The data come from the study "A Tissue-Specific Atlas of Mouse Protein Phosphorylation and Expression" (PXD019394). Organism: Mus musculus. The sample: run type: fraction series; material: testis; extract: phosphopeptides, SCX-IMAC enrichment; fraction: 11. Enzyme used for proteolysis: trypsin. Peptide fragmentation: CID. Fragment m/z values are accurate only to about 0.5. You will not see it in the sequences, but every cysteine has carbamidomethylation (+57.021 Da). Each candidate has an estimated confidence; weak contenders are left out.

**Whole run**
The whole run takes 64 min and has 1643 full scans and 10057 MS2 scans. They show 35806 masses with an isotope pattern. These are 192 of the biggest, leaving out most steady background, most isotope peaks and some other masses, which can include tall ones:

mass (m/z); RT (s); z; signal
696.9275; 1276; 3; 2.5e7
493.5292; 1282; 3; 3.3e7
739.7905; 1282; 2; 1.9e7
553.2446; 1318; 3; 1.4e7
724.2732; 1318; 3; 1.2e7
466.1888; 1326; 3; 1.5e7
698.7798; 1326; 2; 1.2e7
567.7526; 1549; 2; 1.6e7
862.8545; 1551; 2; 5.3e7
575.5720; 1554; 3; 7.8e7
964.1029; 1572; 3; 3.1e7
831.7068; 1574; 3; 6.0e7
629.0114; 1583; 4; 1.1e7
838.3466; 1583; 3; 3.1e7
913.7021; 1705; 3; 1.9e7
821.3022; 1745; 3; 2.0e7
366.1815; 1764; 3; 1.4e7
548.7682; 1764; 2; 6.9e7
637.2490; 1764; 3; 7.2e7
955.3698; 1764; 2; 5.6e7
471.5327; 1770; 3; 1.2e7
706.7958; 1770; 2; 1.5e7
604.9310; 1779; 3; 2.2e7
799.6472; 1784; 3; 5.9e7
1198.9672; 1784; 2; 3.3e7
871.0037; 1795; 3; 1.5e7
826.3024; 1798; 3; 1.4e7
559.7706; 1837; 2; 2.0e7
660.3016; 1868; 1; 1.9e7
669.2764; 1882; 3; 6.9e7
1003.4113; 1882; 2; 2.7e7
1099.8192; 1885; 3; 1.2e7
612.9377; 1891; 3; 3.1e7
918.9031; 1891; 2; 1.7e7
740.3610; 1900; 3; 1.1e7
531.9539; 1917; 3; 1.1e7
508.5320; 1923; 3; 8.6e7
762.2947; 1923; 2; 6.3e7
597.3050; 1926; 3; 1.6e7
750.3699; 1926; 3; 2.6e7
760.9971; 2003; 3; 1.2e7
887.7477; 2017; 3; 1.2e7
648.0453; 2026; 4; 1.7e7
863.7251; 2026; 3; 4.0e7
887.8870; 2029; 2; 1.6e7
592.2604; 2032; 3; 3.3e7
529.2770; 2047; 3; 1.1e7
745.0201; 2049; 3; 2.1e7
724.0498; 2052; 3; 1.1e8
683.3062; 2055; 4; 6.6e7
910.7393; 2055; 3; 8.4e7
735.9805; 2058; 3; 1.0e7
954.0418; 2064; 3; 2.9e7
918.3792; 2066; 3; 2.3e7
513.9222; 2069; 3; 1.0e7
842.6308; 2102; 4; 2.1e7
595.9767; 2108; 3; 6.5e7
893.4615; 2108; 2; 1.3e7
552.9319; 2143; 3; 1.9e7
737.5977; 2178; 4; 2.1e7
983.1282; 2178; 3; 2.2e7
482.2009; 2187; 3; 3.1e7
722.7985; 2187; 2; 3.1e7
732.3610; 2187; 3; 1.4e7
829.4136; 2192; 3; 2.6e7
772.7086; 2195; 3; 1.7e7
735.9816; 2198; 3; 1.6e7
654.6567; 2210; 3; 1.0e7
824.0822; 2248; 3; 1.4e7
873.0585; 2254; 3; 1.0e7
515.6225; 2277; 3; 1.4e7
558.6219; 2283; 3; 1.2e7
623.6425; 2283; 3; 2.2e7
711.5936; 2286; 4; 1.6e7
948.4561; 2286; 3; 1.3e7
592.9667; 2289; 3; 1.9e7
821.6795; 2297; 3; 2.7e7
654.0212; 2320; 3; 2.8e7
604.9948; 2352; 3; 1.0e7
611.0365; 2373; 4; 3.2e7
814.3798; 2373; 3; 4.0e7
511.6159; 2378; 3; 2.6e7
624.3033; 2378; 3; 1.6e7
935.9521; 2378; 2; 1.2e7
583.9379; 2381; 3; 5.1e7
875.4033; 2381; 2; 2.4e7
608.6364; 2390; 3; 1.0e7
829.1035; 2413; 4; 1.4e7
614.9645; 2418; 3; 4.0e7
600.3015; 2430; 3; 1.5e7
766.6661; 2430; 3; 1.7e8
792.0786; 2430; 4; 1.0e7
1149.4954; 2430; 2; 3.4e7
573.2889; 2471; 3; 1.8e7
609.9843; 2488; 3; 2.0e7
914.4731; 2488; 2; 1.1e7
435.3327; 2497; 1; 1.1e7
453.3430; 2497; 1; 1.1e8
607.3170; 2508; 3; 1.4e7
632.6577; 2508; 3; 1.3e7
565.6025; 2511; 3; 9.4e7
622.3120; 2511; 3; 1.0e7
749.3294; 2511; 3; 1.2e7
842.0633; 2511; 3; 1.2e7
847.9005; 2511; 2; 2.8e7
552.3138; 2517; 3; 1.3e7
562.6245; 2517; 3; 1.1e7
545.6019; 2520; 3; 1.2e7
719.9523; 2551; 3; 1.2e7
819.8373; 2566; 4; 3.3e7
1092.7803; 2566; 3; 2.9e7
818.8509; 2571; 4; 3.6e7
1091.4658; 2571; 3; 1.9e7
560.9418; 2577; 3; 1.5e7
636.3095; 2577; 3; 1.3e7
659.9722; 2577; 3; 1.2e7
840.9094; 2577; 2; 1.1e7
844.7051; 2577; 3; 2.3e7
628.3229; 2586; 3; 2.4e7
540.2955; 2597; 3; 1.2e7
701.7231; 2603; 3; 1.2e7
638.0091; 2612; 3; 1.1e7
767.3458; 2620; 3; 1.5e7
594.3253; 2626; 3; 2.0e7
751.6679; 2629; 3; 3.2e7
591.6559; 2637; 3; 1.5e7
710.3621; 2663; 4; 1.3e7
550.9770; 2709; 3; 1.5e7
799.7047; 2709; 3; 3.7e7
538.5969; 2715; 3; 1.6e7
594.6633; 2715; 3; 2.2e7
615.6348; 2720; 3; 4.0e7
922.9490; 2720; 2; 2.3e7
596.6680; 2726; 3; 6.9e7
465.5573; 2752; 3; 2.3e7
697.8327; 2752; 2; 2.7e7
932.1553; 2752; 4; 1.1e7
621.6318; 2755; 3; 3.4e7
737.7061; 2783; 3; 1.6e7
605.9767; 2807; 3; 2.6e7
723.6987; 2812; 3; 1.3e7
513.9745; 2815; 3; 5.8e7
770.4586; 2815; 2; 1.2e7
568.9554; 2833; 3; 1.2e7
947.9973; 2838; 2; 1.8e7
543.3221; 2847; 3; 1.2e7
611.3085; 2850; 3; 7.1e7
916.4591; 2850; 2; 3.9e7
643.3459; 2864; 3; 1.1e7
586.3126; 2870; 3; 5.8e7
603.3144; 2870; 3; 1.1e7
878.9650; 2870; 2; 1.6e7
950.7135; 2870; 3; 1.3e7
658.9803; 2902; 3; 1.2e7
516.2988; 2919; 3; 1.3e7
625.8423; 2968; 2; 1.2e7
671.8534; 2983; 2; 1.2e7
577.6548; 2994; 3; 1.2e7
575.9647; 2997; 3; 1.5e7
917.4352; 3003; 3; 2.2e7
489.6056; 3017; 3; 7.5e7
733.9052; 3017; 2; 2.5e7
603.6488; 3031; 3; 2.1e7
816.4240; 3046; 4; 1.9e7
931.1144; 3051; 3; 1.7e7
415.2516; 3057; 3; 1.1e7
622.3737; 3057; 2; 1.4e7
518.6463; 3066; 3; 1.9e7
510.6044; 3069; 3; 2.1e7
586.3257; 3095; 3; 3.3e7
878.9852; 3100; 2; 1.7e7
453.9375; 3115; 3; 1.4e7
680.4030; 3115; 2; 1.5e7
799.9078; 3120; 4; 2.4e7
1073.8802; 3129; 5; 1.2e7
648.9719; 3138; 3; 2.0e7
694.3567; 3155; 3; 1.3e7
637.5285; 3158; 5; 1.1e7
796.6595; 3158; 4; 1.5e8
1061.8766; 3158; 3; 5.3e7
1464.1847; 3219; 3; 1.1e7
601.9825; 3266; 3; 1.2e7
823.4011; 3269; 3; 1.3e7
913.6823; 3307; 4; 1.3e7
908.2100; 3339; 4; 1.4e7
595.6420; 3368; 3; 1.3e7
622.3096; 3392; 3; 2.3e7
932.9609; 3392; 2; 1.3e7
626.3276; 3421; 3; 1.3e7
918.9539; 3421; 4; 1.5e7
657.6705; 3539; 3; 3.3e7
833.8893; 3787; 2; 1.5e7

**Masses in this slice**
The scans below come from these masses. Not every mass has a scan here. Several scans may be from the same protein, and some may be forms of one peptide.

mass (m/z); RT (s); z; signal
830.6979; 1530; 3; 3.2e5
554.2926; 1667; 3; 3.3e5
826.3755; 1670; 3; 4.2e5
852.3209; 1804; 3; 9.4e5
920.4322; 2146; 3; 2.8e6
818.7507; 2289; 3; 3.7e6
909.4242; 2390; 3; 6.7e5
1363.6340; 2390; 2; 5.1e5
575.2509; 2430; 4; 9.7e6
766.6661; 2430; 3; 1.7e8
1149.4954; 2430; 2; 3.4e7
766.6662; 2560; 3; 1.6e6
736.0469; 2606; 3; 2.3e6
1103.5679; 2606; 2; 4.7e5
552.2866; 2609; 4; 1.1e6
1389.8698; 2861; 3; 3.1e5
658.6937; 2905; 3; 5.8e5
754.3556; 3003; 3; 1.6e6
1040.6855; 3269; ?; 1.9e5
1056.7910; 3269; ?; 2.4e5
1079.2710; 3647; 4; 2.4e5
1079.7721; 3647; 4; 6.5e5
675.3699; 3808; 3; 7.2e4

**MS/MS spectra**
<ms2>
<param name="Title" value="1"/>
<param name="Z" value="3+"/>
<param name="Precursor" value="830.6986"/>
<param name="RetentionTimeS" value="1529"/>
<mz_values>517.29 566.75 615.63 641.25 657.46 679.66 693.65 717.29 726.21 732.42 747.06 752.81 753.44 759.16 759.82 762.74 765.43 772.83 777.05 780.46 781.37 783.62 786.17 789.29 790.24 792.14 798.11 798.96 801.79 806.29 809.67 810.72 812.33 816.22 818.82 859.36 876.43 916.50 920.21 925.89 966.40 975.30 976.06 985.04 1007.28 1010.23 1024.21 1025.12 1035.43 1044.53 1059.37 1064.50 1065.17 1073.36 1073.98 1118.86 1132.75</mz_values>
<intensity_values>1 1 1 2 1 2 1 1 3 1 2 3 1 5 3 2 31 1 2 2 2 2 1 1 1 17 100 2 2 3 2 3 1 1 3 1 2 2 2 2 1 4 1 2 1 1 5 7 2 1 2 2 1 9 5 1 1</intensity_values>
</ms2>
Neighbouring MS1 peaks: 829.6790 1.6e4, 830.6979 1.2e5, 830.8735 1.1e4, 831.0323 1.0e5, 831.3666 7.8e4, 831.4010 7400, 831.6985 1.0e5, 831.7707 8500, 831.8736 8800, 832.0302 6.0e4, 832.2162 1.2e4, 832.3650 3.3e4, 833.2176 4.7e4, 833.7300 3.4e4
What each peak is:
- 806.29: y16(2+)
- 1073.36: y21(2+)
- 641.25: b6
- 1064.50: y21-H2O(2+)
- 1059.37: b22-H3PO4(2+)
- 798.11: precursor-H3PO4(3+)
Best match: SEKPAQS[+79.9663]ASS[+79.9663]PEATSGSAGPVEKK [moderate, 65%] / SEKPAQSAS[+79.9663]S[+79.9663]PEATSGSAGPVEKK [very low, 15%]

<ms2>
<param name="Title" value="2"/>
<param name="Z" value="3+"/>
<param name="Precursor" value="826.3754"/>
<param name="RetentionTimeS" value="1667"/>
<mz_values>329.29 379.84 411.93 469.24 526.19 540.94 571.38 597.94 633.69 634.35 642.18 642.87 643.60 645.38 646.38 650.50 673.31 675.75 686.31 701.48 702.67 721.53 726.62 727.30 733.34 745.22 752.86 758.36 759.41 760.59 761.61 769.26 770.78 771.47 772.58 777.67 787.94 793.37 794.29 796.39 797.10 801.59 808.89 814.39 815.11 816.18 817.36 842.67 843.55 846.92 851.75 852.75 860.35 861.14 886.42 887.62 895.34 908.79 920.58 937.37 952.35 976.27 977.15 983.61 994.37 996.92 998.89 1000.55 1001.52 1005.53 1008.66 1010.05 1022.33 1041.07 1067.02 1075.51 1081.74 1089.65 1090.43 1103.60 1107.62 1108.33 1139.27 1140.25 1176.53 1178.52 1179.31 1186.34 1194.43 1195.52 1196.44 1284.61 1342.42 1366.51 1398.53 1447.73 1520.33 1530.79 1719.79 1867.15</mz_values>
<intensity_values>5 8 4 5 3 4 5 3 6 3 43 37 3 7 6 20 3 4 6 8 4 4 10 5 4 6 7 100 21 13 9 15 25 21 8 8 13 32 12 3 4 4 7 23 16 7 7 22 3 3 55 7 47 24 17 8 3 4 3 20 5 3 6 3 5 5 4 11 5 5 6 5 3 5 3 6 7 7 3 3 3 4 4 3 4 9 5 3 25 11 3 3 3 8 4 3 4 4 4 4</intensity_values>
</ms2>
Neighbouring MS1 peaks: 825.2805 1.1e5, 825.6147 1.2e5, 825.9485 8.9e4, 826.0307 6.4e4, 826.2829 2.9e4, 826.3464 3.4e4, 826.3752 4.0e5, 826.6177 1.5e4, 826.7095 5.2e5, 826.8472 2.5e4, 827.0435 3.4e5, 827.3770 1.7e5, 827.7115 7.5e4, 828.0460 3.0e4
What each peak is:
- 329.29: y3 +GPR
- 645.38: y6 +GQM
- 758.36: y7 +P[+15.9949]
- 886.42: y9 +GA
- 1000.55: y10 +N
- 642.18: y13(2+) +PGE
- 770.78: y16(2+) +P[+15.9949]GS
- 726.62: y23(3+)
- 769.26: y25(3+) +AG
- 469.24: b6
- 526.19: b7 +G
- 937.37: b11
- 1107.62: b13 +P[+15.9949]G
- 1194.43: b14 +S
- 597.94: b14(2+)
- 796.39: b18(2+)
- 1719.79: b20 +GA
- 860.35: b20(2+)
- 1103.60: b25(2+)
- 733.34: b9-H2O
- 1176.53: b14-H2O
- 851.75: b20-H2O(2+) or b20-NH3(2+)
- 759.41: y7 iso1
- 1001.52: y10 iso1
- 1195.52: b14 iso1
Best match: GDAGPAGPKGEP[+15.9949]GSPGENGAP[+15.9949]GQMGPR [moderate, 65%] / GDAGPAGPKGEP[+15.9949]GSPGENGAPGQM[+15.9949]GPR [very low, 10%]

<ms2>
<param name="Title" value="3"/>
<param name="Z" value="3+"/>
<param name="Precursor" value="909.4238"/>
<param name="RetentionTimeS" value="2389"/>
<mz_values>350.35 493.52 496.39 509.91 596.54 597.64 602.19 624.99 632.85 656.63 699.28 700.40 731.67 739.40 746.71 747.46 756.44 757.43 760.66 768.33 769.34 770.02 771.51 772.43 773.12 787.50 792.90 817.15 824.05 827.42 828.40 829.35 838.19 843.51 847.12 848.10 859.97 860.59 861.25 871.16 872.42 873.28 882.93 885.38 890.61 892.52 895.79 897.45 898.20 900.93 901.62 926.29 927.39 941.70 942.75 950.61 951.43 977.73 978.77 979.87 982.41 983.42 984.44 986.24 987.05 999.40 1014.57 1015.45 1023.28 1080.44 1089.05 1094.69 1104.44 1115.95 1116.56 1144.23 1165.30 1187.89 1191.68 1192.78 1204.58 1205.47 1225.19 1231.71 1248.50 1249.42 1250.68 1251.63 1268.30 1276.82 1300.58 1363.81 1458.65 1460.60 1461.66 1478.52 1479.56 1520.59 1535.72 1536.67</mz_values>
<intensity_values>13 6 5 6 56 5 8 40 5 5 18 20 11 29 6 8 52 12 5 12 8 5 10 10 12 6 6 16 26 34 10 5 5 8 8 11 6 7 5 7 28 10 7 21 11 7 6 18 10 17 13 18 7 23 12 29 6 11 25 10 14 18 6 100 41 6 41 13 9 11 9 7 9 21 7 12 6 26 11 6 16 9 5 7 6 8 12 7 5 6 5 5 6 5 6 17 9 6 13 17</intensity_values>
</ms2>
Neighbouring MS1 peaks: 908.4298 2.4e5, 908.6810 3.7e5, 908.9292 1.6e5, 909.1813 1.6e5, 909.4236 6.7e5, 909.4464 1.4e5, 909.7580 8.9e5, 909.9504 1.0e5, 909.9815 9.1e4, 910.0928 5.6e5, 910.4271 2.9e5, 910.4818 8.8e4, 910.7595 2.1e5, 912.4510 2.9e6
What each peak is:
- 602.19: y6
- 699.28: y7 +P
- 350.35: y7(2+)
- 756.44: y8 +G
- 827.42: y9 +A
- 1094.69: y12 +PGL
- 1191.68: y13 +P
- 596.54: y13(2+)
- 624.99: y14(2+) +G
- 824.05: y18(2+)
- 900.93: y20(2+) +GP
- 1115.95: y24(2+)
- 773.12: y25(3+) +S
- 1187.89: y26(2+) +G
- 926.29: b10
- 983.42: b11 +G
- 1080.44: b12 +P
- 1478.52: b16
- 1535.72: b17 +G
- 768.33: b17(2+)
- 817.15: b18(2+) +P
- 950.61: b21(2+) +PGL
- 986.24: b22(2+) +A
- 1014.57: b23(2+) +G
- 1204.58: b27(2+)
- 1276.82: b29(2+) +SG
- 1460.60: b16-H2O
- 872.42: y19(2+) or y29(3+)
- 757.43: y8 iso1
- 828.40: y9 iso1
- 927.39: b10 iso1
- 984.44: b11 iso1
- 1192.78: y13 iso1
- 1479.56: b16 iso1
Best match: [-17.0265]-QGPSGSSGERGPPGPM[+15.9949]GPPGLAGPPGESGR [high, 85%] / [-17.0265]-QGPSGSSGERGPP[+15.9949]GPMGPPGLAGPPGESGR [very low, 10%]

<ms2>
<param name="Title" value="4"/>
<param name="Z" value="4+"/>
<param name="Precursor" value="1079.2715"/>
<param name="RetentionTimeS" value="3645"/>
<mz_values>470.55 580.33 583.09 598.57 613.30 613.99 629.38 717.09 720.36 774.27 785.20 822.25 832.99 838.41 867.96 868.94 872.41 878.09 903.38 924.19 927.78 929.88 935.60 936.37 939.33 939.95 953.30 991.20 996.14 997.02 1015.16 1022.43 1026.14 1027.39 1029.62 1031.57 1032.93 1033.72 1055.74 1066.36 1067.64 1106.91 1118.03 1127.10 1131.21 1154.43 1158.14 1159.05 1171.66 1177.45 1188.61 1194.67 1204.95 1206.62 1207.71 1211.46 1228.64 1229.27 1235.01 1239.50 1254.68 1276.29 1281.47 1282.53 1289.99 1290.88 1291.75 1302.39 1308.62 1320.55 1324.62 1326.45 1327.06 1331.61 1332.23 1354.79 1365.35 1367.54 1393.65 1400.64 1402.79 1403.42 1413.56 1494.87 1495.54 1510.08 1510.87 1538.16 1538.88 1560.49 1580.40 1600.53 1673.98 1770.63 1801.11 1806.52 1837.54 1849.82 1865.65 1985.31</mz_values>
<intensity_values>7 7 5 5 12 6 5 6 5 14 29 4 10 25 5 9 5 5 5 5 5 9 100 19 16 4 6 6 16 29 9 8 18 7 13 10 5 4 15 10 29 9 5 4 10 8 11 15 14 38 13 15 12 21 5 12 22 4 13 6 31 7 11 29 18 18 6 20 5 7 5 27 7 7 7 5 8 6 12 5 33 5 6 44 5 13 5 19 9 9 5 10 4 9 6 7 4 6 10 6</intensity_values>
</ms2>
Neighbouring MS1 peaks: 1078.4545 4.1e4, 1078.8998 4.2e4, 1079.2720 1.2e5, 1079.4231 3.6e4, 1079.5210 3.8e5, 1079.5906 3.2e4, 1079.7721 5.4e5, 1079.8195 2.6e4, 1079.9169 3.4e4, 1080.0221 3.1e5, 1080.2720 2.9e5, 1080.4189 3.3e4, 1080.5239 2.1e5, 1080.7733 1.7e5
What each peak is:
- 613.30: y10(2+)
- 838.41: y14(2+)
- 996.14: y17(2+) +ISD
- 1031.57: y18(2+) +A
- 1131.21: y20(2+) +QA
- 1254.68: y22(2+) +SC
- 1289.99: y23(2+) +A
- 1402.79: y25(2+) +PQ
- 935.60: y25(3+)
- 1494.87: y27(2+) +PS
- 1538.16: y28(2+) +S
- 1177.45: y32(3+)
- 785.20: b7
- 1239.50: b11
- 1326.45: b12 +S
- 1027.39: b19(2+)
- 1127.10: b21(2+) +QA
- 1308.62: b12-H2O
- 939.33: y16(2+) or y8-NH3
- 1211.46: a11 or y21(2+)
- 1393.65: b26(2+) or y25-H2O(2+)
Best match: LKDLPMSPDLESPSPQASCQAAISDFSTDRIDFFSALEK [very high, 99%]

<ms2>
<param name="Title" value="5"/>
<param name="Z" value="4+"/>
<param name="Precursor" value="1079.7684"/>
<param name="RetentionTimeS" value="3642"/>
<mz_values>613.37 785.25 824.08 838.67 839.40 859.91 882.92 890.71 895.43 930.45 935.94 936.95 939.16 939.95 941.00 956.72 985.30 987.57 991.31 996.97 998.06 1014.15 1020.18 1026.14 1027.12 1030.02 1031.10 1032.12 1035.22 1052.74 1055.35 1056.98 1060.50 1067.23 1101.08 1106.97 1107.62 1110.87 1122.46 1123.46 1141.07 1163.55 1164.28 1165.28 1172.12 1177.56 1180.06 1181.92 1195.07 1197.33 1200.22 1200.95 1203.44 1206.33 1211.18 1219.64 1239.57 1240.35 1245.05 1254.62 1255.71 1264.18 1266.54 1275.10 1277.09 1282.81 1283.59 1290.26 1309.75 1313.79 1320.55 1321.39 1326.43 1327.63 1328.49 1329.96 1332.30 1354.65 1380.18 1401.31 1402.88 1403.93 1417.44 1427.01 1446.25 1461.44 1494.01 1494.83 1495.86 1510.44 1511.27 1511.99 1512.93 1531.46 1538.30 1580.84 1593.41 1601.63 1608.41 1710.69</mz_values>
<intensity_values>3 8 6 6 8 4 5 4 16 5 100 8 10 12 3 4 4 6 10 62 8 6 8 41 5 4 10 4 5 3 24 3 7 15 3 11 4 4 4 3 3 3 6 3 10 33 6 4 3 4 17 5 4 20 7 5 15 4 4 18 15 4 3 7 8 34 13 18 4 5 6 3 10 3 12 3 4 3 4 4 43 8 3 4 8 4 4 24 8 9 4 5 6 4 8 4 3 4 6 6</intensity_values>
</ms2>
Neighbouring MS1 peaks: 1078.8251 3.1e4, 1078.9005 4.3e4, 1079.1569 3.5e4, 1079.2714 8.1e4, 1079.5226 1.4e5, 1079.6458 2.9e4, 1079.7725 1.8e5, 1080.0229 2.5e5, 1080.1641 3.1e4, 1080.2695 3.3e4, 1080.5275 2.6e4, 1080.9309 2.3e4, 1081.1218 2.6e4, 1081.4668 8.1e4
What each peak is:
- 1067.23: y19(2+)
- 1254.62: y22(2+) +SCQ
- 1290.26: y23(2+) +A
- 1402.88: y25(2+) +PQ
- 935.94: y25(3+)
- 1446.25: y26(2+) +S
- 1494.83: y27(2+) +P
- 996.97: y27(3+)
- 1538.30: y28(2+) +S
- 1026.14: y28(3+)
- 1106.97: y30(3+) +LE
- 1177.56: y32(3+) +PD
- 1206.33: y33(3+) +S
- 1239.57: b11
- 1326.43: b12 +S
- 1327.63: b12 iso1
Best match: LKDLPMSPDLESPSPQASCQAAISDFSTDRIDFFSALEK via the M+2 peak [high, 85%] / LKDLPMSPDLESPSPQ[+0.9840]ASCQAAISDFSTDRIDFFSALEK via the M+1 peak [very low, 10%]

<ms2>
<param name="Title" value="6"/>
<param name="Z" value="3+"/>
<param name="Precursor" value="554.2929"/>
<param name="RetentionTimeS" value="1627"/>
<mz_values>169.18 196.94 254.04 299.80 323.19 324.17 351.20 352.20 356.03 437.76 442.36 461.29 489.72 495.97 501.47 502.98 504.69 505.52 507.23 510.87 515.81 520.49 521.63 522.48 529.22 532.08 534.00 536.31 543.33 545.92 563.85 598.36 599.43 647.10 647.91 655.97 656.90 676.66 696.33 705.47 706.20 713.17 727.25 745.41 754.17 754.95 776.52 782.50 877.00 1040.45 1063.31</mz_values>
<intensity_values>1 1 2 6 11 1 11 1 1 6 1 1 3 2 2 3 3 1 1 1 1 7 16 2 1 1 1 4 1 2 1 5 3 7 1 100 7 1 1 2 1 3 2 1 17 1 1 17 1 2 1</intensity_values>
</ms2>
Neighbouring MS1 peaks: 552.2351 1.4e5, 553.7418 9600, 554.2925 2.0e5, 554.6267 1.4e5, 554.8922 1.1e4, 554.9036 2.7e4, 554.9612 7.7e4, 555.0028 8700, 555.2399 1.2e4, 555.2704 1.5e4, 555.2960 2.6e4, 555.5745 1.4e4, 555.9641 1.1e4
What each peak is:
- 501.47: y4
- 598.36: y5 +P
- 299.80: y5(2+)
- 520.49: y9(2+)
- 655.97: y12(2+) +PSS
- 437.76: y12(3+)
- 705.47: y13(2+) +V
- 754.17: y14(2+) +P
- 502.98: y14(3+)
- 782.50: y15(2+) +G
- 351.20: b4
- 323.19: a4
- 352.20: b4 iso1
Best match: PGPVPSSPSQEPPTKR [very high, 99%]

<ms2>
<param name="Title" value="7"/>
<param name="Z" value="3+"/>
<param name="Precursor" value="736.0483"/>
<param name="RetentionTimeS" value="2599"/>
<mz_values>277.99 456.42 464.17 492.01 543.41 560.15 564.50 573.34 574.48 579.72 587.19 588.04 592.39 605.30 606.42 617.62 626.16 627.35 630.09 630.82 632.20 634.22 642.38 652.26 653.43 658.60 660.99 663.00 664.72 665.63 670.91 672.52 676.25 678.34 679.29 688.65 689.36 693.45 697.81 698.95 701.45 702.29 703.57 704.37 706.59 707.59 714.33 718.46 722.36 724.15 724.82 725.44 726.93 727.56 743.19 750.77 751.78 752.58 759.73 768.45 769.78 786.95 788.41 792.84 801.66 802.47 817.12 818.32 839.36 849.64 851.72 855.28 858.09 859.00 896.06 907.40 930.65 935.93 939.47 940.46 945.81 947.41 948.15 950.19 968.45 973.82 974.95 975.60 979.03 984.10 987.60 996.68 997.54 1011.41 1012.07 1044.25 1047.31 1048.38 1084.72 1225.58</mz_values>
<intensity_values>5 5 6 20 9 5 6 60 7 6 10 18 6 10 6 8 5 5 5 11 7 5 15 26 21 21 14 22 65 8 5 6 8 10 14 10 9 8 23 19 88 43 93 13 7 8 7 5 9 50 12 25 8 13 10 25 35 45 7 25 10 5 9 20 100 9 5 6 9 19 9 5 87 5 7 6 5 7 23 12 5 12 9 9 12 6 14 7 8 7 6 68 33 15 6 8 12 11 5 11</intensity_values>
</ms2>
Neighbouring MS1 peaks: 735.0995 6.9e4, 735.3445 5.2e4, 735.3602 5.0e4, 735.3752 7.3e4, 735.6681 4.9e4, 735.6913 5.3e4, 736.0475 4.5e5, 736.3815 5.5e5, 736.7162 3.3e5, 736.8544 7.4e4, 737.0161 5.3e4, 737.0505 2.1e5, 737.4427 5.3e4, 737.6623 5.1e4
What each peak is:
- 573.34: y5
- 855.28: y7 +DS[+79.9663]
- 968.45: y8 +L
- 701.45: y12(2+)
- 750.77: y13(2+) +V
- 801.66: y14(2+) +T
- 858.09: y15(2+) +L
- 939.47: y16(2+) +Y
- 996.68: y17(2+) +N
- 664.72: y17(3+)
- 1047.31: y18(2+) +T
- 605.30: b5
- 676.25: b12(2+)
- 642.38: y6-H3PO4
- 722.36: y6-H2O
- 752.58: y14-H3PO4(2+)
- 689.36: b6-NH3
- 788.41: b7-NH3
- 768.45: b14-H3PO4(2+)
- 817.12: b15-H3PO4(2+)
- 678.34: b18(3+) or a6
- 703.57: precursor-H3PO4(3+)
- 574.48: y5 iso1
Best match: ITNYLTVPAHKLDS[+79.9663]PTLSR [very high, 99%]

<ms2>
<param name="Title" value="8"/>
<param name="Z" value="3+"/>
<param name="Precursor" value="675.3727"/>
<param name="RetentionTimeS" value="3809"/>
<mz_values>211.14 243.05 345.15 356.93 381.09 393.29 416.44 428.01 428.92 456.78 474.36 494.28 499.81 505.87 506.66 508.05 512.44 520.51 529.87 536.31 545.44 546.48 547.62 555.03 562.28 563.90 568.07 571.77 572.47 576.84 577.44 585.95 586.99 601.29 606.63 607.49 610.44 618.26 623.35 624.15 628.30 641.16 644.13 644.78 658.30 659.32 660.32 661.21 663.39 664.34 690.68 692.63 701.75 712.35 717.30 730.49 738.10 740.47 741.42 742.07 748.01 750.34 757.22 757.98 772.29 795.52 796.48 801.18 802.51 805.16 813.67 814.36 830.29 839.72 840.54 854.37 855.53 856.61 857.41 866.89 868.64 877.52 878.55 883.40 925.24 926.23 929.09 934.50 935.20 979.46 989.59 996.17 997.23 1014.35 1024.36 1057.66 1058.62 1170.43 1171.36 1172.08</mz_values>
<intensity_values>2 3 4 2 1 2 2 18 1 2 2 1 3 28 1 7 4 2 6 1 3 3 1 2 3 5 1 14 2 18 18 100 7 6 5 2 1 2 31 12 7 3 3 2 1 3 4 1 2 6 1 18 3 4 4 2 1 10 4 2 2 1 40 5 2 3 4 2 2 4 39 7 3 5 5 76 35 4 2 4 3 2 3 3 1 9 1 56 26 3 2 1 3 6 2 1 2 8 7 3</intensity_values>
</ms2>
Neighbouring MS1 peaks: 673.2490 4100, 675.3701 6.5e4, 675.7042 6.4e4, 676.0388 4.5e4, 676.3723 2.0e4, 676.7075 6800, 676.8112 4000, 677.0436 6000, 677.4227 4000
What each peak is:
- 345.15: y3 +GLR
- 644.13: y6 +VEA
- 757.22: y7 +L
- 854.37: y8 +P
- 428.01: y8(2+)
- 505.87: y9(2+) +R
- 562.28: y10(2+) +L
- 692.63: y12(2+) +EM
- 813.67: y14(2+) +LE
- 877.52: y15(2+) +Q
- 934.50: y16(2+) +N
- 623.35: y16(3+)
- 641.16: b6
- 1014.35: b9 +EML
- 1170.43: b10 +R
- 585.95: b10(2+)
- 740.47: b13(2+) +PLV
- 576.84: b10-H2O(2+)
- 243.05: a3
- 855.53: y8 iso1
- 1171.36: b10 iso1
Best match: GVNQLEEMLRPLVEAGLR [very high, 99%]

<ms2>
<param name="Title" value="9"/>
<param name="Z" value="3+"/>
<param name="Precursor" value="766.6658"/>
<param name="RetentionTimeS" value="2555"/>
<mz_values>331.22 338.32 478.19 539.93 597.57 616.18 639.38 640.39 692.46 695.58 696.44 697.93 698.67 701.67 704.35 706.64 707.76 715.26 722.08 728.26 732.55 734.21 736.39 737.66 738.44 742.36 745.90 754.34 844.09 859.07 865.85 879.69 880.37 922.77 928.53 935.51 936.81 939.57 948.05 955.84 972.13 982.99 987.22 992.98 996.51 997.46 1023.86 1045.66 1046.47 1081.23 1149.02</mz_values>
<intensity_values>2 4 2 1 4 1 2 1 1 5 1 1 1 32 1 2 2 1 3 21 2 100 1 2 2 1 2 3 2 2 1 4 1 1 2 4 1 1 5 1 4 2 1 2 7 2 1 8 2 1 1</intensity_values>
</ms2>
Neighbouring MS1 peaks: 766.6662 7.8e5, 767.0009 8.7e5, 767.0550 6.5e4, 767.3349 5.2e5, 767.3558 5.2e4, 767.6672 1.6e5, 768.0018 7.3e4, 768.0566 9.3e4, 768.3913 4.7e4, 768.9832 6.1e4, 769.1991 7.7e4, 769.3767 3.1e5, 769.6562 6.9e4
What each peak is:
- 597.57: y11(2+)
- 972.13: y18(2+)
- 1045.66: y19(2+) +F
- 996.51: y19-H3PO4(2+)
- 695.58: b14-H3PO4(2+)
- 935.51: b18-H3PO4(2+)
- 734.21: precursor-H3PO4(3+)
Best match: HAFSPVAS[+79.9663]VES[+79.9663]ASGETLHSPK [very low, 30%] / HAFSPVAS[+79.9663]VESASGETLHS[+79.9663]PK [very low, 15%] / HAFSPVAS[+79.9663]VESASGET[+79.9663]LHSPK [very low, 10%] / HAFSPVASVES[+79.9663]ASGETLHS[+79.9663]PK [very low, 5%]

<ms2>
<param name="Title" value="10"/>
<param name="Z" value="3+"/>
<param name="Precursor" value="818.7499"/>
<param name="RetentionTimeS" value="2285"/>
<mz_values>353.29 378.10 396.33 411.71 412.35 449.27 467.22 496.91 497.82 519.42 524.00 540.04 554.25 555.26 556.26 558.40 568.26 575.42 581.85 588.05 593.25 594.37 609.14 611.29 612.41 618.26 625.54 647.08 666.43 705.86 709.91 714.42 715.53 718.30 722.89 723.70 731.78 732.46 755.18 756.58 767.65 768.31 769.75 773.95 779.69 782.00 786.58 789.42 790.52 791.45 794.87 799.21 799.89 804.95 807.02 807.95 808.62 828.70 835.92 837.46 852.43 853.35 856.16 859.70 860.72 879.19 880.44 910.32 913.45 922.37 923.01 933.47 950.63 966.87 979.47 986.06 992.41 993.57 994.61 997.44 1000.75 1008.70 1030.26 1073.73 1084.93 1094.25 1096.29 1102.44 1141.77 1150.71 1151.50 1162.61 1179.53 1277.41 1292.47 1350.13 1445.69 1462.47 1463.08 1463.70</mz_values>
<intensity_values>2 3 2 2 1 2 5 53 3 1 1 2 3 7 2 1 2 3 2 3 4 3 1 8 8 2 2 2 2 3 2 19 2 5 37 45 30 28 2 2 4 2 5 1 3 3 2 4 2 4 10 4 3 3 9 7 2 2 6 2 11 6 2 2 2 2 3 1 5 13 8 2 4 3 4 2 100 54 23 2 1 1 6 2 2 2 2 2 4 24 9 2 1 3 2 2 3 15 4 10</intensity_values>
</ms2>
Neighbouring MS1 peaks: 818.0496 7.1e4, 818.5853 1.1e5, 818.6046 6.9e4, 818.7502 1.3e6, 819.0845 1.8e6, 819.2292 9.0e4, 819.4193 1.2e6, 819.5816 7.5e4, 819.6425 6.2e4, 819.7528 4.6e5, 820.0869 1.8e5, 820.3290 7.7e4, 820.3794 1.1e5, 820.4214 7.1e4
What each peak is:
- 555.26: y5
- 992.41: y10
- 496.91: y10(2+)
- 723.70: y15(2+)
- 1030.26: y22(2+)
- 1073.73: y23(2+) +S
- 1150.71: y25(2+) +PG
- 467.22: b6
- 611.29: b8 +GS
- 647.08: b15(2+)
- 1462.47: b17 +GL
- 731.78: b17(2+)
- 950.63: b22(2+)
- 378.10: b5-H2O
- 449.27: b6-H2O
- 593.25: b8-H2O
- 722.89: b17-H2O(2+)
- 922.37: y19(2+) or b21(2+)
- 556.26: y5 iso1
- 993.57: y10 iso1
Best match: GPPGSAGSPGKDGLNGLP[+15.9949]GPIGP[+15.9949]P[+15.9949]GPR [very low, 35%] / GPPGSAGSPGKDGLNGLP[+15.9949]GPIGPP[+15.9949]GP[+15.9949]R [very low, 35%]

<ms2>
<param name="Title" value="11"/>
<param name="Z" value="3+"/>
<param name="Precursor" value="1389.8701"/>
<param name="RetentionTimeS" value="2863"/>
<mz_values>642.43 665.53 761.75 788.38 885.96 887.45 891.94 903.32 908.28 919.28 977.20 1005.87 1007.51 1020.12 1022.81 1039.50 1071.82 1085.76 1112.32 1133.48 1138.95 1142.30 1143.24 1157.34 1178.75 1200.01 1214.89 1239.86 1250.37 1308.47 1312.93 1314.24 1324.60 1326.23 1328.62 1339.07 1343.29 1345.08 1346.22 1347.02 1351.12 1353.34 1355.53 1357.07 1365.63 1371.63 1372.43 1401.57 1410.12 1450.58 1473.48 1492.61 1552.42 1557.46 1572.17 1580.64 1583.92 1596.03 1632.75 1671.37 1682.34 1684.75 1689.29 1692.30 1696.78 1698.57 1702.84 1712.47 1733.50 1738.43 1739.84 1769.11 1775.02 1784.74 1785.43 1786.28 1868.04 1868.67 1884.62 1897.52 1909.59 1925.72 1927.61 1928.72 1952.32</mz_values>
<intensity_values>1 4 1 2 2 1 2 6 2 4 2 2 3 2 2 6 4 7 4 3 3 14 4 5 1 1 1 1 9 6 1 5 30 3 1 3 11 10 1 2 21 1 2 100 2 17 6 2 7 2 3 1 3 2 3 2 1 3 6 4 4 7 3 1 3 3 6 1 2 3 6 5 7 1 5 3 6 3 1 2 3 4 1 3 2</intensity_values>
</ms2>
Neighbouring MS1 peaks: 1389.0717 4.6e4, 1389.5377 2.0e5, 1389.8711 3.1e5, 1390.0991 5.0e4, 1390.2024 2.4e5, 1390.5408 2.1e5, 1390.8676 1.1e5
What each peak is:
- 665.53: y5
- 1007.51: y8 +VQD
- 1250.37: y10 +NE
- 1365.63: y11 +D
- 1085.76: y18(2+)
- 1142.30: y19(2+) +N
- 1632.75: y27(2+)
- 1925.72: y32(2+)
- 903.32: b7
- 1552.42: b12
- 1401.57: b23(2+)
- 1580.64: b26(2+) +DNE
- 1071.82: b18-H3PO4(2+)
- 1410.12: b24-H3PO4(2+)
- 1702.84: b29-H3PO4(2+)
- 1897.52: b32-H3PO4(2+)
- 1357.07: precursor-H3PO4(3+)
Best match: RCDVQEDS[+79.9663]EGS[+79.9663]ETDDNKDSTPFEDNEVQDEFLEK via the M+1 peak [moderate, 65%] / RCDVQEDSEGS[+79.9663]ET[+79.9663]DDNKDSTPFEDNEVQDEFLEK via the M+1 peak [very low, 5%] / RCDVQEDS[+79.9663]EGSET[+79.9663]DDNKDSTPFEDNEVQDEFLEK via the M+1 peak [very low, 5%]

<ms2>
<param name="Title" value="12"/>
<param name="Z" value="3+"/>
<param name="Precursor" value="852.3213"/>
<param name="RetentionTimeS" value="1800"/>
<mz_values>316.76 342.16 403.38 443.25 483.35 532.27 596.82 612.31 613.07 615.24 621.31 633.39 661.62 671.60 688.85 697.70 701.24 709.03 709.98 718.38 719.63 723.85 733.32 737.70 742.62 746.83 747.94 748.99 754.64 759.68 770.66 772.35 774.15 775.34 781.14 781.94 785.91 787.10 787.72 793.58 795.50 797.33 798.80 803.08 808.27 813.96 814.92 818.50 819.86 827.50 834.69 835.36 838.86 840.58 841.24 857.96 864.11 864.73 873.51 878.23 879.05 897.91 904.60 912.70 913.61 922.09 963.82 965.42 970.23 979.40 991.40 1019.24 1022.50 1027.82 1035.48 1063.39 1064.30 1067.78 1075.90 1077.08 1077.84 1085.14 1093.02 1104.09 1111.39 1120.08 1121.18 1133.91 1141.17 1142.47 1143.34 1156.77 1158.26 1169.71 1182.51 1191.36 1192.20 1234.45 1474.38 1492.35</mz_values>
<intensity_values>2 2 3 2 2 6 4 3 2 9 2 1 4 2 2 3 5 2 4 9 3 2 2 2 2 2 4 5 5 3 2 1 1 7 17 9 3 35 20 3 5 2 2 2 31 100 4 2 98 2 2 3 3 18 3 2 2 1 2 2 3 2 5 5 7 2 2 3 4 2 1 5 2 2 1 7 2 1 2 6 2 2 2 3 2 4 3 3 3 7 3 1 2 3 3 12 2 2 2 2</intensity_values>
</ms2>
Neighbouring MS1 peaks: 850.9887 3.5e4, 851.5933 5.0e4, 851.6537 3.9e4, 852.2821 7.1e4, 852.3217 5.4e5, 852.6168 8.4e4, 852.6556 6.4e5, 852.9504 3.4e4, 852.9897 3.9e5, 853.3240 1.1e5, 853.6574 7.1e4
What each peak is:
- 615.24: y5
- 1234.45: y11
- 781.14: b6
- 1022.50: y10-H3PO4
- 612.31: b10-H3PO4(2+)
- 970.23: b17-H3PO4(2+)
- 1027.82: b18-H3PO4(2+)
- 718.38: b11(2+) or b18(3+)
- 819.86: precursor-H3PO4(3+)
Best match: RTEARS[+79.9663]S[+79.9663]DEENGPPSS[+79.9663]PDLDR [very low, 35%] / RTEARS[+79.9663]S[+79.9663]DEENGPPS[+79.9663]SPDLDR [very low, 15%] / RT[+79.9663]EARSS[+79.9663]DEENGPPSS[+79.9663]PDLDR [very low, 15%] / RT[+79.9663]EARS[+79.9663]SDEENGPPSS[+79.9663]PDLDR [very low, 10%]

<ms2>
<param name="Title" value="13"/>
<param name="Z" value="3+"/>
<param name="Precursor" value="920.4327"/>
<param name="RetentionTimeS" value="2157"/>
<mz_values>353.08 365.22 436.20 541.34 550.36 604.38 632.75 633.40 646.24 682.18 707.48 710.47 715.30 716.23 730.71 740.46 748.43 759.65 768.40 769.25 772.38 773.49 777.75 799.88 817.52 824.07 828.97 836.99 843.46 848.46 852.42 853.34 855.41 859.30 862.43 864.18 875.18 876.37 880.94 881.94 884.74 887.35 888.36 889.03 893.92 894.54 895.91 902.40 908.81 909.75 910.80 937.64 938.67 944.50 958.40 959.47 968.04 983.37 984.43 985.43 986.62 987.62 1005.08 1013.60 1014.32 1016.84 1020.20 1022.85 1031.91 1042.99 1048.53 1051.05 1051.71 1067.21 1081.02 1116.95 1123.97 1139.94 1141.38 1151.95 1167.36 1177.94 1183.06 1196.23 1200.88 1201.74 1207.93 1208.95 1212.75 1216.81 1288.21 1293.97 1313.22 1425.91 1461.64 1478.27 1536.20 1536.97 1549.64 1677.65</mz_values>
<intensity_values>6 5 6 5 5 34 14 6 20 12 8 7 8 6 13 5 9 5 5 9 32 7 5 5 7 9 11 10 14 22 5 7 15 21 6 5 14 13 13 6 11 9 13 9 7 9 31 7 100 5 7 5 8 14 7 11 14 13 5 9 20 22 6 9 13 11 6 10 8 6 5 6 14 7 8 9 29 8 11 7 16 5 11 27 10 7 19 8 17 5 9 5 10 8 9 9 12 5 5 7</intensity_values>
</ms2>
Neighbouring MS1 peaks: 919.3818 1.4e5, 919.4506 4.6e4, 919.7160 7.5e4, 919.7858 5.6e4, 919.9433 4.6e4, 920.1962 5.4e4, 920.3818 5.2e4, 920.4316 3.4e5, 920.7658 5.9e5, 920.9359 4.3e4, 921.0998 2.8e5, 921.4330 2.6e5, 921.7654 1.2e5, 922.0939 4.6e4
What each peak is:
- 715.30: y7
- 772.38: y8 +G
- 843.46: y9 +A
- 1013.60: y11 +GL
- 604.38: y13(2+) +PP
- 1549.64: y17
- 908.81: y20(2+) +GPP[+15.9949]
- 1051.71: y22(2+) +ER
- 1123.97: y24(2+) +SG
- 1167.36: y25(2+) +S
- 748.43: b16(2+)
- 902.40: b20(2+)
- 983.37: b11-NH3
- 773.49: y8 iso1
- 984.43: b11-NH3 iso1
Best match: QGPSGSSGERGPP[+15.9949]GPMGPPGLAGPP[+15.9949]GESGR [very low, 25%]

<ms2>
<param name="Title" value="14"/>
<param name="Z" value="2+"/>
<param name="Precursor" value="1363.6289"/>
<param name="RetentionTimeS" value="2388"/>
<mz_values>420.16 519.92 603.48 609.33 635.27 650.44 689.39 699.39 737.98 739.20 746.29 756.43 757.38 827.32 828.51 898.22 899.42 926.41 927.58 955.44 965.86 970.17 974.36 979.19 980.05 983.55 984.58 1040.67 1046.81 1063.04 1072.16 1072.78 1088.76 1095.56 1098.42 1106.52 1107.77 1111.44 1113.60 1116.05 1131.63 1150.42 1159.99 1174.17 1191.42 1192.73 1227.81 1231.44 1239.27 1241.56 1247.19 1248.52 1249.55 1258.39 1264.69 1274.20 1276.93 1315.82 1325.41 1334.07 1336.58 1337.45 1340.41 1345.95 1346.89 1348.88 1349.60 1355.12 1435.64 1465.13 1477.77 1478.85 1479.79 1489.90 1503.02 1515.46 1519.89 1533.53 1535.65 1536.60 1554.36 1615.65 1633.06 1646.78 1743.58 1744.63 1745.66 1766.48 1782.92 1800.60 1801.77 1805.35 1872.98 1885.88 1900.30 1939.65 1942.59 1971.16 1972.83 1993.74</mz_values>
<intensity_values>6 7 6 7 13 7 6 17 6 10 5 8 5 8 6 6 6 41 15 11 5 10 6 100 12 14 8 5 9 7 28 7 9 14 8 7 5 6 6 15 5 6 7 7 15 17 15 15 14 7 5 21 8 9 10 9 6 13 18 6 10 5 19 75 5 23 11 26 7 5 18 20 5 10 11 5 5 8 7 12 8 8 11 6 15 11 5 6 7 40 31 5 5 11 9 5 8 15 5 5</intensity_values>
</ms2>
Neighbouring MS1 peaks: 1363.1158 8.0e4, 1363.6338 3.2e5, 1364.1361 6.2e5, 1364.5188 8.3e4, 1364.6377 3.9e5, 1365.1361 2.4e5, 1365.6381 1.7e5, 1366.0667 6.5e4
The same neutral mass as scan 3, in a different charge state and at about the same time. The peaks in common include that scan's b10, b11, b16, b17, y7, y8, y9 and y13.
What each peak is:
- 699.39: y7
- 756.43: y8 +G
- 827.32: y9 +A
- 1191.42: y13
- 1248.52: y14 +G
- 1646.78: y18
- 1800.60: y20 +GP
- 979.19: y21(2+) +R
- 1072.16: y23(2+) +GE
- 926.41: b10
- 983.55: b11 +G
- 1478.85: b16
- 1535.65: b17 +G
- 1971.16: b22
- 1782.92: y20-H2O
- 970.17: y21-H2O(2+)
- 1615.65: b18-NH3
- 955.44: a11
- 1231.44: y27(2+) or y14-NH3
- 757.38: y8 iso1
- 927.58: b10 iso1
- 984.58: b11 iso1
- 1249.55: y14 iso1
- 1479.79: b16 iso1
- 1801.77: y20 iso1
Best match: [-17.0265]-QGPSGSSGERGPPGPM[+15.9949]GPPGLAGPPGESGR [high, 95%]

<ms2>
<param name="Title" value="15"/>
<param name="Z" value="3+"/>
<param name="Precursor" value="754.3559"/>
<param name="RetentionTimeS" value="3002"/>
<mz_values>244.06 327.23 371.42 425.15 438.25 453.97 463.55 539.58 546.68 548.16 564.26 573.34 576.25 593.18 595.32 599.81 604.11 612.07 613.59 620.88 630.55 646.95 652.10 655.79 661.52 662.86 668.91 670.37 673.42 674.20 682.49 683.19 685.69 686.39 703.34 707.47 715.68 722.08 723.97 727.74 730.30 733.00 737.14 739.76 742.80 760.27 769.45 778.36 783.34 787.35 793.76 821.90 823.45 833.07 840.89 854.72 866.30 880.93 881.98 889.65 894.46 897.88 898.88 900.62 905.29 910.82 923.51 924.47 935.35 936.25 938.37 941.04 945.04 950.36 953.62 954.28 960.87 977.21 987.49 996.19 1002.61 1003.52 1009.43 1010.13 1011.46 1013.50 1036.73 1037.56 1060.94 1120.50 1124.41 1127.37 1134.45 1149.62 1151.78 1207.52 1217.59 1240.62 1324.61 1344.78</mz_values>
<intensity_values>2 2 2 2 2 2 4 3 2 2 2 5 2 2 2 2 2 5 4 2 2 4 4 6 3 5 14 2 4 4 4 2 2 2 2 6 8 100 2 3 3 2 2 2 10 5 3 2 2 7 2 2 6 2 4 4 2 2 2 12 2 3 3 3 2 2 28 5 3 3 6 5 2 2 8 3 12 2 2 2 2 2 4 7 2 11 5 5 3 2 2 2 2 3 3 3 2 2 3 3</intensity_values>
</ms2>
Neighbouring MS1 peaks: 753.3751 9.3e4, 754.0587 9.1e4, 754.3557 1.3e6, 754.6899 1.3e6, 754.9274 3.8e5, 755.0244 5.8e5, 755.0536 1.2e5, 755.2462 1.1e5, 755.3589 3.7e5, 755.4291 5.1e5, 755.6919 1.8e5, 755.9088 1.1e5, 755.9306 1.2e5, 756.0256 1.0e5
What each peak is:
- 923.51: y7
- 1149.62: y9 +LL
- 682.49: y11(2+) +LT
- 668.91: y16(3+)
- 783.34: b6
- 613.59: b10(2+)
- 941.04: b15(2+)
- 889.65: y15-H3PO4(2+)
- 953.62: y16-H3PO4(2+)
- 620.88: b11-H3PO4(2+)
- 960.87: b16-H3PO4(2+)
- 742.80: b12-H2O(2+) or b12-NH3(2+)
- 722.08: precursor-H3PO4(3+)
- 924.47: y7 iso1
Best match: AWKS[+79.9663]TEDLTLLYSYEHPK [high, 85%] / AWKST[+79.9663]EDLTLLYSYEHPK [very low, 10%]

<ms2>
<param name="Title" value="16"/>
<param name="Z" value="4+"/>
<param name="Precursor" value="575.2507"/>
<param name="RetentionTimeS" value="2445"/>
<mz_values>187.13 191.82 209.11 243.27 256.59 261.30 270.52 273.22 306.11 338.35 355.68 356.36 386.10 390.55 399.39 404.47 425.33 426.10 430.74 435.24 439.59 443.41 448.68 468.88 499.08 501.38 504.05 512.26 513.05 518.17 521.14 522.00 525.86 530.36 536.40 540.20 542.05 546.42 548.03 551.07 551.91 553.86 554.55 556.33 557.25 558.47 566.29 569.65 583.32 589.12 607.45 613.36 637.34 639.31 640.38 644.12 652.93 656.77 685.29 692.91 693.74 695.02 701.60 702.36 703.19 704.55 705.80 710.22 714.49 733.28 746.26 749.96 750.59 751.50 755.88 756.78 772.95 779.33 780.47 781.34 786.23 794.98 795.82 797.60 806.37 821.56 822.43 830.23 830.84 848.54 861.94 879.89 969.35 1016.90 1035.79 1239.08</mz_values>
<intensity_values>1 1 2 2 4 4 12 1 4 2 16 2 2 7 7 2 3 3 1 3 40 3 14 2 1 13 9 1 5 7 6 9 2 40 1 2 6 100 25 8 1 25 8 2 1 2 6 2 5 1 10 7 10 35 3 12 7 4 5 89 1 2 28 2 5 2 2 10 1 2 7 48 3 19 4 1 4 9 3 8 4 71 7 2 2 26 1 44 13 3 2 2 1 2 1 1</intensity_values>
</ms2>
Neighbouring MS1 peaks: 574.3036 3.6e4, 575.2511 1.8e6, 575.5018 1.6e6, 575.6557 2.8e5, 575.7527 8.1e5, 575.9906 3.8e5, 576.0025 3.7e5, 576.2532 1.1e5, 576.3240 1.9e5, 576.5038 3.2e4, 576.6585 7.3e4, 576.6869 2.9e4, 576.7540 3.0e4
What each peak is:
- 548.03: y4
- 518.17: y9(2+)
- 553.86: y10(2+) +A
- 637.34: y11(2+) +S[+79.9663]
- 701.60: y12(2+) +E
- 751.50: y13(2+) +V
- 501.38: y13(3+)
- 794.98: y14(2+) +S
- 530.36: y14(3+)
- 830.23: y15(2+) +A
- 209.11: b2 +HA
- 540.20: b5 +FSP
- 270.52: b5(2+)
- 639.31: b6 +V
- 710.22: b7 +A
- 355.68: b7(2+)
- 448.68: b9(2+) +SV
- 513.05: b10(2+) +E
- 644.12: y5-NH3
- 692.91: y12-H2O(2+)
- 781.34: y15-H3PO4(2+)
- 522.00: b5-H2O
- 779.33: b8-H2O
- 504.05: b10-H2O(2+)
- 583.32: b12-H3PO4(2+)
- 821.56: y15-H2O(2+) or y15-NH3(2+)
- 551.07: precursor-H3PO4(4+)
- 640.38: b6 iso1
- 780.47: b8-H2O iso1
Best match: HAFSPVASVES[+79.9663]ASGETLHS[+79.9663]PK [high, 85%] / HAFSPVASVESAS[+79.9663]GETLHS[+79.9663]PK [very low, 5%]

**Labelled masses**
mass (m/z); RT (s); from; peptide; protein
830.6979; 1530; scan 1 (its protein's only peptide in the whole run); SEKPAQS[+79.9663]ASS[+79.9663]PEATSGSAGPVEKK (uncertain); Nsd3, if the peptide is right (rests on one peptide)
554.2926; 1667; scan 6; PGPVPSSPSQEPPTKR; Ubxn1
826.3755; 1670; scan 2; GDAGPAGPKGEP[+15.9949]GSPGENGAP[+15.9949]GQMGPR (uncertain); Col1a1, if the peptide is right
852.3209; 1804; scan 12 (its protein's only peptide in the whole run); RTEARS[+79.9663]S[+79.9663]DEENGPPSS[+79.9663]PDLDR (only a guess); Akt1s1, if the peptide is right (rests on one peptide)
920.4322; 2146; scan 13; QGPSGSSGERGPP[+15.9949]GPMGPPGLAGPP[+15.9949]GESGR (only a guess); Col1a1, if the peptide is right
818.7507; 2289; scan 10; GPPGSAGSPGKDGLNGLP[+15.9949]GPIGP[+15.9949]P[+15.9949]GPR (only a guess); Col1a1, if the peptide is right
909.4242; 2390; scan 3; [-17.0265]-QGPSGSSGERGPPGPM[+15.9949]GPPGLAGPPGESGR (site uncertain); Col1a1
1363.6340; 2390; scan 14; [-17.0265]-QGPSGSSGERGPPGPM[+15.9949]GPPGLAGPPGESGR; Col1a1
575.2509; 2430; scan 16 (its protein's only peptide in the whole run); HAFSPVASVES[+79.9663]ASGETLHS[+79.9663]PK (site uncertain); Ahsg (rests on one peptide)
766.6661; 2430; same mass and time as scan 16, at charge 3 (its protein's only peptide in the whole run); HAFSPVASVES[+79.9663]ASGETLHS[+79.9663]PK (site uncertain); Ahsg (rests on one peptide)
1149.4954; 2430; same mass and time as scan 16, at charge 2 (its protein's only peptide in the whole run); HAFSPVASVES[+79.9663]ASGETLHS[+79.9663]PK (site uncertain); Ahsg (rests on one peptide)
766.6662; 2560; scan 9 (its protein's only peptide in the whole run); HAFSPVAS[+79.9663]VES[+79.9663]ASGETLHSPK (only a guess); Ahsg, if the peptide is right (rests on one peptide)
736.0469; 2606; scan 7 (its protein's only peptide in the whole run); ITNYLTVPAHKLDS[+79.9663]PTLSR; Slc9a1 (rests on one peptide)
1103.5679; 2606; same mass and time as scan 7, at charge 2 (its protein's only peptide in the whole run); ITNYLTVPAHKLDS[+79.9663]PTLSR; Slc9a1 (rests on one peptide)
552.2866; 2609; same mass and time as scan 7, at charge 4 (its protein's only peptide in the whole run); ITNYLTVPAHKLDS[+79.9663]PTLSR; Slc9a1 (rests on one peptide)
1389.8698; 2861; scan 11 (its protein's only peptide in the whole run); RCDVQEDS[+79.9663]EGS[+79.9663]ETDDNKDSTPFEDNEVQDEFLEK via the M+1 peak (uncertain); Baz1b, if the peptide is right (rests on one peptide)
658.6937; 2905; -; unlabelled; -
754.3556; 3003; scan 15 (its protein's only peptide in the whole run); AWKS[+79.9663]TEDLTLLYSYEHPK (site uncertain); Enthd1 (rests on one peptide)
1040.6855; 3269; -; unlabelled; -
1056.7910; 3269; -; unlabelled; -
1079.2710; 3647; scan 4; LKDLPMSPDLESPSPQASCQAAISDFSTDRIDFFSALEK; Ssh2
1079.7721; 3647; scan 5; LKDLPMSPDLESPSPQASCQAAISDFSTDRIDFFSALEK via the M+2 peak; Ssh2
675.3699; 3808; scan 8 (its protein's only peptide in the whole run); GVNQLEEMLRPLVEAGLR; Alad (rests on one peptide)